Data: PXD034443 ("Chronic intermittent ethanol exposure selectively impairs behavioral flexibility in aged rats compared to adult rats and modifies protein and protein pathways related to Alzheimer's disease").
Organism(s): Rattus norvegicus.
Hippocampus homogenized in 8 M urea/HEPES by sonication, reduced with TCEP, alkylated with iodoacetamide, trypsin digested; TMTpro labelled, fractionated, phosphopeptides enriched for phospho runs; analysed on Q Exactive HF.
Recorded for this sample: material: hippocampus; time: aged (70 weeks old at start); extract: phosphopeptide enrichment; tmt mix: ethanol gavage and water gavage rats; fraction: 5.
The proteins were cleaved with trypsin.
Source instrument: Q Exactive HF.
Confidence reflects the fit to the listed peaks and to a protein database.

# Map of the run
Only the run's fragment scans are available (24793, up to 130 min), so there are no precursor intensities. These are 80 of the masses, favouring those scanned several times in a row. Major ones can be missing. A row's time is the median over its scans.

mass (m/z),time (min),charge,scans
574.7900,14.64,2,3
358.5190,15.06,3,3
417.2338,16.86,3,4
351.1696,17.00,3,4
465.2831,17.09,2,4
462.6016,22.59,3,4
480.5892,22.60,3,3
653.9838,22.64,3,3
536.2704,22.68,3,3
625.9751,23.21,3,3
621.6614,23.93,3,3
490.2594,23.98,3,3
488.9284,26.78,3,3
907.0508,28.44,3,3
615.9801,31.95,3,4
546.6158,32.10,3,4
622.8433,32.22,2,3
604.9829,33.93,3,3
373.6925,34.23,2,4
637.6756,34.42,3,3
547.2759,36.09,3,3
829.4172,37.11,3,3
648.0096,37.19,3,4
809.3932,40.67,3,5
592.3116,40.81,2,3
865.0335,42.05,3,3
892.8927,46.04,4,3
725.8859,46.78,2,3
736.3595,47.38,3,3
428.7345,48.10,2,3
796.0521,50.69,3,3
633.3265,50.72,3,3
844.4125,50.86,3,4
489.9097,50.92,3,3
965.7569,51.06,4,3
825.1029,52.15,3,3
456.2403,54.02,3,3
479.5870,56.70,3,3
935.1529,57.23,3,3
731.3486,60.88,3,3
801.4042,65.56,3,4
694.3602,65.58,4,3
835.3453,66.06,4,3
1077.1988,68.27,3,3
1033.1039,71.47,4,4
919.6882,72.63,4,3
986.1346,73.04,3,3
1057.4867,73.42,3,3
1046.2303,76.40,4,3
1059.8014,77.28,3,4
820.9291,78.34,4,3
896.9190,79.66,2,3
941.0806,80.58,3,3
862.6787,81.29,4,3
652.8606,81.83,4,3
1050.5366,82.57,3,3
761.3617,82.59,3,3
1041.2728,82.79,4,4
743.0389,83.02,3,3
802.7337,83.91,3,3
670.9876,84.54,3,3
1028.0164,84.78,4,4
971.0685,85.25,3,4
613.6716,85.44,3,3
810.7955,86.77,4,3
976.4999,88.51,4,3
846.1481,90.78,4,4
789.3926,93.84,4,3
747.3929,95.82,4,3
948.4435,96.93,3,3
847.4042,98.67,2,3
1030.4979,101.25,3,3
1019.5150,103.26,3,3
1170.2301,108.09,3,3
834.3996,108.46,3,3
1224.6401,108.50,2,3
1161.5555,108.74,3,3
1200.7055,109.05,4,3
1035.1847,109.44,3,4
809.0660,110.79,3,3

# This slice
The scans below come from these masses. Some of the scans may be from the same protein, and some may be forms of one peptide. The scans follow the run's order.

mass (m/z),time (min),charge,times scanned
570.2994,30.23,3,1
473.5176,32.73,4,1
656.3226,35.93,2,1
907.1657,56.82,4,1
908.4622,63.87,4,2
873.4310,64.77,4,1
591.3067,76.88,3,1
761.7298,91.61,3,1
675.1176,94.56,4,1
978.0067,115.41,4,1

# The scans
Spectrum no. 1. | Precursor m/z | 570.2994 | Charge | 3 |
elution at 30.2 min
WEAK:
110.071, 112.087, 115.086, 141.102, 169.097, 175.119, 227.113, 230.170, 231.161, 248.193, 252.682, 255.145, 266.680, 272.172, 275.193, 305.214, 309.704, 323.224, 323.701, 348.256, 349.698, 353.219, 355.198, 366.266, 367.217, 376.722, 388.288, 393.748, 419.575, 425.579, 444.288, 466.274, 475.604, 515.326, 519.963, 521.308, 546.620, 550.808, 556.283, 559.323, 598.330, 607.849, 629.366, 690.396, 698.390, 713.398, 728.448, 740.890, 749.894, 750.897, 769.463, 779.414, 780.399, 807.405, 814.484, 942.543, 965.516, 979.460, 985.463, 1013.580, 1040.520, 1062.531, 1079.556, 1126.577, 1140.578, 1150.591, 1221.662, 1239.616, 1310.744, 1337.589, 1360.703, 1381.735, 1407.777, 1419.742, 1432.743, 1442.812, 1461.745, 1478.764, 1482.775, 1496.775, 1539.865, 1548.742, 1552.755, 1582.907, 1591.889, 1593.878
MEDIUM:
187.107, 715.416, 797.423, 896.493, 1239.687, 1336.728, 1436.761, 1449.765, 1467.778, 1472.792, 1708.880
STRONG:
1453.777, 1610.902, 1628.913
What it could be:
1. (+304.21)-RANS(+79.97)VQASRPAPA [99%]
Annotation: 112.087 imm(R-NH3) | 169.097 y2-H2O | 187.107 y2 | 231.161 b1^2+ | 266.680 b2^2+ | 305.214 tag ion | 323.701 b3^2+ | 355.198 y4 | 515.326 b2-NH3 | 550.808 b8-H3PO4^2+ | 556.283 b7^2+ | 598.330 y6 | 629.366 b3-NH3 | 715.416 b4-H3PO4 | 779.414 y8-H2O | 780.399 y8-NH3 | 797.423 y8 | 814.484 b5-H3PO4 | 896.493 y9 | 942.543 b6-H3PO4 | 965.516 y10-H3PO4 | 1013.580 b7-H3PO4 | 1040.520 b6 | 1079.556 y11-H3PO4 | 1150.591 y12-H3PO4 | 1708.880 parent

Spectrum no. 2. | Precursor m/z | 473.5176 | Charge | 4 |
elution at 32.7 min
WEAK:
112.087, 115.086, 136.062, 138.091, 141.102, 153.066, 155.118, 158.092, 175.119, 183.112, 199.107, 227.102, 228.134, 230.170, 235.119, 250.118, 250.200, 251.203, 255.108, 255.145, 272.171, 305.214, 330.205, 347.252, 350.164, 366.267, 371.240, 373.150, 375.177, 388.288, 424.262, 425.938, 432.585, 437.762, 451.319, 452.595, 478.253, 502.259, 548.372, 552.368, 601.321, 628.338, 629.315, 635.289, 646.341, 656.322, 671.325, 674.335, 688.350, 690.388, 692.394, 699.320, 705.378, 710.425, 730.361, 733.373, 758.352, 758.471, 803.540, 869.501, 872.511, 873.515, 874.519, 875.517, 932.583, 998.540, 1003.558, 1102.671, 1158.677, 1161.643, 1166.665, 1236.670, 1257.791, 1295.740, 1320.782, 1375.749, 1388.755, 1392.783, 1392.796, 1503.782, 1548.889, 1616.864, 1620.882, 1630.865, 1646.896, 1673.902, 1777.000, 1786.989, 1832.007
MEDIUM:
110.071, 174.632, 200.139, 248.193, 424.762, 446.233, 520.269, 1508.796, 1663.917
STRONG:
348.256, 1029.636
What it could be:
1. NLDRPHEPEK(+304.21)VPR [99%]
Annotation: 110.071 imm(H) | 112.087 imm(R-NH3) | 158.092 y1-NH3 | 175.119 y1 | 200.139 a2 | 228.134 b2 | 255.145 y2-NH3 | 272.171 y2 | 305.214 tag ion | 371.240 y3 | 432.585 y8^3+ | 705.378 a6 | 733.373 b6 | 758.471 int. PEK(+304.21)V | 803.540 y4 | 932.583 y5 | 1029.636 y6 | 1158.677 y7 | 1295.740 y8 | 1392.796 y9 | 1503.782 b10-NH3 | 1548.889 y10 | 1646.896 y11-NH3 | 1663.917 y11 | 1777.000 y12

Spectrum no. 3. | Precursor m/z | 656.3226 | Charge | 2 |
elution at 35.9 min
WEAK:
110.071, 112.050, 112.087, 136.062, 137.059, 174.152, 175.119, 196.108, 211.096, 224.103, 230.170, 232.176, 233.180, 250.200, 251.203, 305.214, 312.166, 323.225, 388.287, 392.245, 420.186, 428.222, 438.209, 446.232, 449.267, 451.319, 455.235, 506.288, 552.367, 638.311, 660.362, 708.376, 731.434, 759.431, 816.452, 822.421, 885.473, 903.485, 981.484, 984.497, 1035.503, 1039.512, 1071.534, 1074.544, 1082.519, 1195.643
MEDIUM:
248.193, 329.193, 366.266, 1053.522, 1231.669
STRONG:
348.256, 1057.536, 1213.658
What it could be:
1. (+304.21)-SGGPGVGS(+79.97)PGR [90%]
Annotation: 112.087 imm(R-NH3) | 175.119 y1 | 305.214 tag ion | 312.166 y3-NH3 | 329.193 y3 | 392.245 b1 | 449.267 b2 | 455.235 y5-H3PO4 | 506.288 b3 | 660.362 b5 | 708.376 y8-H3PO4 | 731.434 a6 | 759.431 b6 | 816.452 b7 | 822.421 y10-H3PO4 | 885.473 b8-H3PO4

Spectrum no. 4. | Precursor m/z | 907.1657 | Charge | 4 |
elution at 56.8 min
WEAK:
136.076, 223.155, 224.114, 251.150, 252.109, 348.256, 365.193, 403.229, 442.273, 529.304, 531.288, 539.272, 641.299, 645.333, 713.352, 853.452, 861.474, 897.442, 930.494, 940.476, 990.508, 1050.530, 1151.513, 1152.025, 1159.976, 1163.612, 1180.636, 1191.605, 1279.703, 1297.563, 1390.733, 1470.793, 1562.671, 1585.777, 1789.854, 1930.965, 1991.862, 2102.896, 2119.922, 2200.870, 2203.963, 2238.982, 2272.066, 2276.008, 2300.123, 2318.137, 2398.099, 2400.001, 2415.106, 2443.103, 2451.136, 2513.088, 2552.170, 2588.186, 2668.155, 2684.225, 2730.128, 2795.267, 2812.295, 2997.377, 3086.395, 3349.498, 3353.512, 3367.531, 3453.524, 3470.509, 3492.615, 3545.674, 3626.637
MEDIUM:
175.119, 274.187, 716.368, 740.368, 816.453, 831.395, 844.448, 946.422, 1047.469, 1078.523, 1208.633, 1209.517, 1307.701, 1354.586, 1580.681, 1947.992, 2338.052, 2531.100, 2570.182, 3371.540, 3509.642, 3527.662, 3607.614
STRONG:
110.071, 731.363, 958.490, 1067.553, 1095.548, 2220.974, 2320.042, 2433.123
What it could be:
1. (+304.21)-HSSDINHLVTQGRES(+79.97)PEGSYTDDANQEVR [99%]
Annotation: 110.071 imm(H) | 136.076 imm(Y) | 175.119 y1 | 223.155 int. HL-CO | 224.114 int. NH-CO | 251.150 int. HL | 252.109 int. NH | 274.187 y2 | 365.193 int. INH | 403.229 y3 | 442.273 b1 | 529.304 b2 | 531.288 y4 | 539.272 b7-H2O^2+ | 645.333 y5 | 713.352 b4-H2O | 716.368 y6 | 731.363 b4 | 816.453 a5 | 831.395 y7 | 844.448 b5 | 930.494 a6 | 940.476 b6-H2O | 946.422 y8 | 958.490 b6 | 1047.469 y9 | 1067.553 a7 | 1078.523 b7-NH3 | 1095.548 b7 | 1159.976 y20^2+ | 1180.636 a8 | 1191.605 b8-NH3 | 1208.633 b8 | 1209.517 y21^2+ | 1279.703 a9 | 1297.563 y11 | 1307.701 b9 | 1354.586 y12 | 1390.733 b10-H2O | 1562.671 y14-H2O | 1580.681 y14 | 1947.992 b15-H3PO4 | 1991.862 y18-H3PO4 | 2119.922 y19-H3PO4 | 2200.870 y19-NH3 | 2220.974 y20-H3PO4 | 2272.066 b17 | 2318.137 b19-H3PO4 | 2320.042 y21-H3PO4 | 2398.099 b19-H2O | 2400.001 y21-H2O | 2433.123 y22-H3PO4 | 2513.088 y22-H2O | 2531.100 y22 | 2570.182 y23-H3PO4 | 2668.155 y23 | 2684.225 y24-H3PO4 | 2795.267 b22 | 2812.295 b23-H3PO4 | 2997.377 b25-H3PO4 | 3086.395 y28-H3PO4

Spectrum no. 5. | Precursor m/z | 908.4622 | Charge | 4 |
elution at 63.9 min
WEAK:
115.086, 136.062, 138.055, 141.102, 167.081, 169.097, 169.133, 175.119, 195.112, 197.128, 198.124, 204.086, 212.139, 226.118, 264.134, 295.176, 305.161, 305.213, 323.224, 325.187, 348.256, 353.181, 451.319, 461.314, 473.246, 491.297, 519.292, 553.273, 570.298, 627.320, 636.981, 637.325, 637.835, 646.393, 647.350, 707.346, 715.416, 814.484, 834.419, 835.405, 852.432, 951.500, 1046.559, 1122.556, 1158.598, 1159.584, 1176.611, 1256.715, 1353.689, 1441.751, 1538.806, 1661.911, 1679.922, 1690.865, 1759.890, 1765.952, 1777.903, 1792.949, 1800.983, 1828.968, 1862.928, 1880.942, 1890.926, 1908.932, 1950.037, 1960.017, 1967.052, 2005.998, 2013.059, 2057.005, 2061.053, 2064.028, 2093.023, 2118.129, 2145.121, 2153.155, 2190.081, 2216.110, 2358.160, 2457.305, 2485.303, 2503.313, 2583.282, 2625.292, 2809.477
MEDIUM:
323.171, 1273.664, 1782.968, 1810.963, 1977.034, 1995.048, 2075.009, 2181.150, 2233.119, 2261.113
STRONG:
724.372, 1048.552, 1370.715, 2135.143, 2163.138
What it could be:
1. (+304.21)-RANS(+79.97)VQASRPAPASMPSPAPPQPVQPGPPGGSR [75%]
2. (+304.21)-RANSVQAS(+79.97)RPAPASMPSPAPPQPVQPGPPGGSR [20%]
Positional isomers that this scan does not fully resolve.
Annotation for the first candidate: 141.102 int. PA-CO | 169.097 int. PA | 169.133 int. PV-CO | 175.119 y1 | 195.112 int. PP | 197.128 int. PV | 198.124 int. PQ-CO | 226.118 int. PQ | 305.161 y7-H2O^2+ | 305.213 tag ion | 323.171 int. PPQ | 325.187 int. QPV | 353.181 int. PSPA | 461.314 b1 | 473.246 y5 | 519.292 int. PPQPV | 553.273 y6-NH3 | 570.298 y6 | 627.320 y7 | 636.981 b15^3+ | 646.393 b3 | 647.350 int. PPQPVQ | 707.346 y8-NH3 | 715.416 b4-H3PO4 | 724.372 y8 | 814.484 b5-H3PO4 | 834.419 y9-H2O | 835.405 y9-NH3 | 852.432 y9 | 951.500 y10 | 1046.559 b18-H3PO4^2+ | 1048.552 y11 | 1122.556 b19-NH3^2+ | 1158.598 y12-H2O | 1159.584 y12-NH3 | 1176.611 y12 | 1256.715 b9-H3PO4 | 1273.664 y13 | 1353.689 y14-NH3 | 1370.715 y14 | 1441.751 y15 | 1538.806 y16 | 1679.922 b14-H3PO4 | 1690.865 b13 | 1759.890 b14-H2O | 1777.903 b14 | 1810.963 b15-H3PO4 | 1880.942 a15 | 1890.926 b15-H2O | 1908.932 b15 | 1995.048 b17-H3PO4 | 2005.998 b16 | 2075.009 b17-H2O | 2093.023 b17 | 2163.138 b19-H3PO4 | 2190.081 b18 | 2233.119 a19 | 2261.113 b19 | 2358.160 b20 | 2485.303 b22-H3PO4 | 2583.282 b22 | 2809.477 b25-H3PO4

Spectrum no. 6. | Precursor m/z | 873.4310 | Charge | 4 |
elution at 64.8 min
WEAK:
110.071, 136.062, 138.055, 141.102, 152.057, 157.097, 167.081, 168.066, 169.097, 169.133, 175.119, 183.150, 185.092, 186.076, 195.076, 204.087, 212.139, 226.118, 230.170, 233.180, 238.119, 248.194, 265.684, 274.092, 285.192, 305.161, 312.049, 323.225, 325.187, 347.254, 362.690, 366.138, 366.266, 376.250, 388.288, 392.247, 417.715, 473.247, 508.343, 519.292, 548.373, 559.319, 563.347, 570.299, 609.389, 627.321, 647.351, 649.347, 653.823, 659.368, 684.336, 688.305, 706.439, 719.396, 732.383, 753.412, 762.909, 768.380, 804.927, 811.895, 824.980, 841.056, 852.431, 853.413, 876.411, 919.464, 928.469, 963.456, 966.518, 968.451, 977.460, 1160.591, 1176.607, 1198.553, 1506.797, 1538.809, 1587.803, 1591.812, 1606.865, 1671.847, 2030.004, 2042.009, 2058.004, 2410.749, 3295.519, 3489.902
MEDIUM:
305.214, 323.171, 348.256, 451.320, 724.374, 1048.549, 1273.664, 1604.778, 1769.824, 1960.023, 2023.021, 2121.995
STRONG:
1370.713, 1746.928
What it could be:
1. (+304.21)-ANSVQASRPAPASM(+15.99)PS(+79.97)PAPPQPVQPGPPGGSR [70%]
2. (+304.21)-ANS(+79.97)VQASRPAPASM(+15.99)PSPAPPQPVQPGPPGGSR [10%]
3. (+304.21)-ANSVQAS(+79.97)RPAPASM(+15.99)PSPAPPQPVQPGPPGGSR [5%]
4. (+304.21)-ANSVQASRPAPAS(+79.97)M(+15.99)PSPAPPQPVQPGPPGGSR [5%]
Positional isomers that this scan does not fully resolve.
Annotation for the first candidate: 141.102 int. PA-CO | 169.097 int. PA | 175.119 y1 | 226.118 int. PQ | 305.161 y7-H2O^2+ | 305.214 tag ion | 323.171 int. PPQ | 325.187 int. QPV | 348.256 a1 | 362.690 y8^2+ | 376.250 b1 | 417.715 y9-H2O^2+ | 473.247 y5 | 519.292 int. PPQPV | 559.319 b3-H2O | 570.299 y6 | 627.321 y7 | 647.351 int. PPQPVQ | 659.368 b4-NH3 | 719.396 b12-NH3^2+ | 724.374 y8 | 762.909 b13-NH3^2+ | 852.431 y9 | 853.413 y17^2+ | 968.451 b16-NH3^2+ | 1048.549 y11 | 1176.607 y12 | 1273.664 y13 | 1370.713 y14 | 1538.809 y16 | 1671.847 b14-NH3 | 2023.021 b18-H3PO4

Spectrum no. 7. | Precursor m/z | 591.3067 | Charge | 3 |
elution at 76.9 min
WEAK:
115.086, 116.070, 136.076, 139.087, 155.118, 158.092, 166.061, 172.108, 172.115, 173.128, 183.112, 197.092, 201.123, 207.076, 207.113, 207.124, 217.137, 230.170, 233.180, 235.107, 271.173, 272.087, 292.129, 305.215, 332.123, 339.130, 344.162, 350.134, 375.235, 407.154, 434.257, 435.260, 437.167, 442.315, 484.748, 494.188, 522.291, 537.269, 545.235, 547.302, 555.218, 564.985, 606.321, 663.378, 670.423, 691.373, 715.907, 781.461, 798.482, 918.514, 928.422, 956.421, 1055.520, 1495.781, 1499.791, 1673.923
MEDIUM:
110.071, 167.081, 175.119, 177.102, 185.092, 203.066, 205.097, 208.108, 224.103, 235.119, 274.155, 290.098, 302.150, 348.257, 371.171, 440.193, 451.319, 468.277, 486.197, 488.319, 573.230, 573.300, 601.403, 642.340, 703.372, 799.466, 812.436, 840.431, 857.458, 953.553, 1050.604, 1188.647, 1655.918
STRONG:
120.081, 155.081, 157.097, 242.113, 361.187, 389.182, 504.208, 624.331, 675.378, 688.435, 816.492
What it could be:
1. (+304.21)-YSS(+79.97)PHQSLLSIR [80%]
2. (+304.21)-YS(+79.97)SPHQSLLSIR [15%]
Positional isomers that this scan does not fully resolve.
Annotation for the first candidate: 110.071 imm(H) | 136.076 imm(Y) | 158.092 y1-NH3 | 175.119 y1 | 271.173 y2-NH3 | 305.215 tag ion | 375.235 y3 | 468.277 b1 | 488.319 y4 | 537.269 b7-H3PO4^2+ | 601.403 y5 | 624.331 b3-H3PO4 | 670.423 y6-H2O | 688.435 y6 | 798.482 y7-H2O | 799.466 y7-NH3 | 816.492 y7 | 928.422 a5 | 953.553 y8 | 956.421 b5 | 1050.604 y9

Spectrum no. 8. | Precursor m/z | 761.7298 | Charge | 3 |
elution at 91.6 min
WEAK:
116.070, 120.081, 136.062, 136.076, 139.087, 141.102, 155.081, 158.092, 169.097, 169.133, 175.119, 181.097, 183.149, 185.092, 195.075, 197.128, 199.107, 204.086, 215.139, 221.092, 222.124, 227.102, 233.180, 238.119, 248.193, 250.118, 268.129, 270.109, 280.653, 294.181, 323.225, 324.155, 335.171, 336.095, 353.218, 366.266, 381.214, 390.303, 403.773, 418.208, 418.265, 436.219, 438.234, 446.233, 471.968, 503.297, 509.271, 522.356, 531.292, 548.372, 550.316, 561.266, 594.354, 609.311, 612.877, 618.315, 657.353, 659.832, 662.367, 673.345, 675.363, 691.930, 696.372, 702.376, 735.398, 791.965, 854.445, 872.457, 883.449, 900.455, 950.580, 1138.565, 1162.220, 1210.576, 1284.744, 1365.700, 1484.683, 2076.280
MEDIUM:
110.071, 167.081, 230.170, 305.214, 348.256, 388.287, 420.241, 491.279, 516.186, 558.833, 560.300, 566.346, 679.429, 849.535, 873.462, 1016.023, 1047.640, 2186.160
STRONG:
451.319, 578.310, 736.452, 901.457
What it could be:
1. (+304.21)-DASPPEPAS(+79.97)PTIGLDK(+304.21) [99%]
Annotation: 141.102 int. PA-CO | 167.081 int. SP-H2O | 169.097 int. PA | 181.097 int. PT-H2O | 185.092 int. SP | 197.128 int. TI-H2O | 199.107 int. PT | 215.139 int. TI | 227.102 int. PE | 305.214 tag ion | 324.155 int. PPE | 336.095 int. PAS(+79.97) | 420.241 b1 | 451.319 y1 | 491.279 b2 | 550.316 a3 | 558.833 y8-H3PO4^2+ | 560.300 b3-H2O | 566.346 y2 | 578.310 b3 | 594.354 y9-H3PO4^2+ | 657.353 b4-H2O | 675.363 b4 | 679.429 y3 | 736.452 y4 | 849.535 y5 | 873.462 a6 | 883.449 b6-H2O | 901.457 b6 | 950.580 y6 | 1047.640 y7 | 1138.565 b9-H3PO4 | 1284.744 y10-H3PO4 | 1365.700 y10-NH3

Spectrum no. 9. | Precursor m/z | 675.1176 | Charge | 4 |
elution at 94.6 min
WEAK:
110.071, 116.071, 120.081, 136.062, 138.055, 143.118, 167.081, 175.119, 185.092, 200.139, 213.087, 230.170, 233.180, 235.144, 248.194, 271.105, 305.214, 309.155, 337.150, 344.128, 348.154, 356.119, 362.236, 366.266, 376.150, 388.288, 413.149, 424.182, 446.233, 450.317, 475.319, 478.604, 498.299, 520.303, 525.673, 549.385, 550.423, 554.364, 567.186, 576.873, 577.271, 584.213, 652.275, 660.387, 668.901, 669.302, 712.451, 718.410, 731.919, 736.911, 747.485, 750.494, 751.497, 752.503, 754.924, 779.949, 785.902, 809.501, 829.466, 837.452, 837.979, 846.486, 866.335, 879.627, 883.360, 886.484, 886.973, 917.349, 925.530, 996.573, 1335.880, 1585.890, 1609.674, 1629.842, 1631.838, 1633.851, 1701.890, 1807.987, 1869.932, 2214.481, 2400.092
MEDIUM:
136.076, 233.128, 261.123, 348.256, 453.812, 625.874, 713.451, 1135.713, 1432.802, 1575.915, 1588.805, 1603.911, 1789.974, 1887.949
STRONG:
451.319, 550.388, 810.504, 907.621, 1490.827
What it could be:
1. (+304.21)-GLK(+304.21)PMDS(+79.97)NGLADPYVK(+304.21) [99%]
Annotation: 136.076 imm(Y) | 185.092 int. DP-CO | 213.087 int. DP | 233.128 int. PY-CO | 261.123 int. PY | 305.214 tag ion | 344.128 int. PMD | 362.236 b1 | 376.150 int. DPY | 451.319 y1 | 475.319 b2 | 550.388 y2 | 625.874 b6^2+ | 660.387 b7-H3PO4^2+ | 713.451 y3 | 785.902 b9-H2O^2+ | 810.504 y4 | 837.979 b11-H3PO4^2+ | 879.627 a3 | 886.973 b11^2+ | 907.621 b3 | 925.530 y5 | 996.573 y6 | 1135.713 b5 | 1490.827 b9-H3PO4 | 1588.805 b9 | 1603.911 b10-H3PO4 | 1701.890 b10 | 1789.974 b12-H3PO4 | 1869.932 b12-H2O | 1887.949 b12

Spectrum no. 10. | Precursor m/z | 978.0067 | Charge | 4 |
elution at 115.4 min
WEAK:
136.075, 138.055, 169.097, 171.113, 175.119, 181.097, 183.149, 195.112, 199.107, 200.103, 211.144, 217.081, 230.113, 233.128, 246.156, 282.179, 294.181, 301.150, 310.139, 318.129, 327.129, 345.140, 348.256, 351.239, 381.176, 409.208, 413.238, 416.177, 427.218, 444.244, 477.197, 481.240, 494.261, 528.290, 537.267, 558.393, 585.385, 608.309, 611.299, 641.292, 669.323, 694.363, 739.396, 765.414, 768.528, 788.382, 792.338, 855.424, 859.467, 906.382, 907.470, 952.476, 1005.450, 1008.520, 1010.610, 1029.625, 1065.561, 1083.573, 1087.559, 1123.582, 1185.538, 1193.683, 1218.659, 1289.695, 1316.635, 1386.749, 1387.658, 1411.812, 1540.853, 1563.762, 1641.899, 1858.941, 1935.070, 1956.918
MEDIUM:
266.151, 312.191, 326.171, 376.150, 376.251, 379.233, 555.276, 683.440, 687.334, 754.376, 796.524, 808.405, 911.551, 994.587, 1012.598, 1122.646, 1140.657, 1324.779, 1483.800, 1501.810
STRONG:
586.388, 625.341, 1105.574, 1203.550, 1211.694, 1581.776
What it could be:
1. (+304.21)-APLPLDTQALSETPLTPYDPPALPTVNS(+79.97)PPGQAR [99%]
Annotation: 136.075 imm(Y) | 169.097 int. PA | 171.113 int. TP-CO | 175.119 y1 | 181.097 int. TP-H2O | 183.149 int. PL-CO | 195.112 int. PP | 199.107 int. TP | 200.103 int. QA | 211.144 int. PL | 217.081 int. DT | 230.113 int. TQ | 246.156 y2 | 266.151 int. PPA | 282.179 int. PAL | 294.181 int. TPL-H2O | 301.150 int. TQA | 310.139 int. DPP | 312.191 int. TPL | 318.129 int. SET | 326.171 int. PLD | 327.129 int. DTQ-H2O | 345.140 int. DTQ | 348.256 a1 | 376.150 int. PYD | 376.251 b1 | 379.233 int. PPAL | 381.176 int. DPPA | 413.238 int. TPLT | 416.177 int. DTQA | 427.218 int. PLDT | 477.197 int. TPYD | 528.290 y5 | 555.276 int. PLDTQ | 558.393 a3 | 586.388 b3 | 608.309 y6-NH3 | 625.341 y6 | 641.292 int. PYDPPA | 683.440 b4 | 687.334 int. PLTPYD | 694.363 y7-H3PO4 | 768.528 a5 | 792.338 y7 | 796.524 b5 | 808.405 y8-H3PO4 | 906.382 y8 | 907.470 y9-H3PO4 | 911.551 b6 | 994.587 b7-H2O | 1005.450 y9 | 1008.520 y10-H3PO4 | 1012.598 b7 | 1105.574 y11-H3PO4 | 1122.646 b8-H2O | 1140.657 b8 | 1185.538 y11-H2O | 1193.683 b9-H2O | 1203.550 y11 | 1211.694 b9 | 1218.659 y12-H3PO4 | 1289.695 y13-H3PO4 | 1316.635 y12 | 1324.779 b10 | 1386.749 y14-H3PO4 | 1387.658 y13 | 1411.812 b11 | 1483.800 y15-H3PO4 | 1540.853 b12 | 1563.762 y15-H2O | 1581.776 y15 | 1641.899 b13 | 1858.941 y18-H3PO4 | 1935.070 b16-H2O | 1956.918 y18

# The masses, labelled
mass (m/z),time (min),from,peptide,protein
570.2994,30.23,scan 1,(+304.21)-RANS(+79.97)VQASRPAPA,Rph3a
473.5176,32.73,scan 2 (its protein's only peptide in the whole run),NLDRPHEPEK(+304.21)VPR,Wasf1 (rests on one peptide)
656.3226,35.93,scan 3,(+304.21)-SGGPGVGS(+79.97)PGR,Arhgef25
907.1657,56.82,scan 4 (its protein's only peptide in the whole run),(+304.21)-HSSDINHLVTQGRES(+79.97)PEGSYTDDANQEVR,Fnbp1l (rests on one peptide)
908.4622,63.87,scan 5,(+304.21)-RANS(+79.97)VQASRPAPASMPSPAPPQPVQPGPPGGSR (site uncertain),Rph3a
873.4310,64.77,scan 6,(+304.21)-ANSVQASRPAPASM(+15.99)PS(+79.97)PAPPQPVQPGPPGGSR (site uncertain),Rph3a
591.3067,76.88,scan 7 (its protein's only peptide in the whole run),(+304.21)-YSS(+79.97)PHQSLLSIR (site uncertain),Scn1a (rests on one peptide)
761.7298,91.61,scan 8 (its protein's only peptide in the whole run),(+304.21)-DASPPEPAS(+79.97)PTIGLDK(+304.21),Samd14 (rests on one peptide)
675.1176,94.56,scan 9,(+304.21)-GLK(+304.21)PMDS(+79.97)NGLADPYVK(+304.21),Rph3a
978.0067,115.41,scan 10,(+304.21)-APLPLDTQALSETPLTPYDPPALPTVNS(+79.97)PPGQAR,Arhgef25

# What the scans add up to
- Scans 1, 5, 6 and 9: 4 peptides of Rabphilin-3A (Rph3a, P47709). These scans cover residues 271-303 and 408-423 of its 684 residues.
- Scans 3 and 10: 2 peptides of Rho guanine nucleotide exchange factor 25 (Arhgef25, Q6P720). These scans cover residues 499-509 and 537-570 of its 579 residues.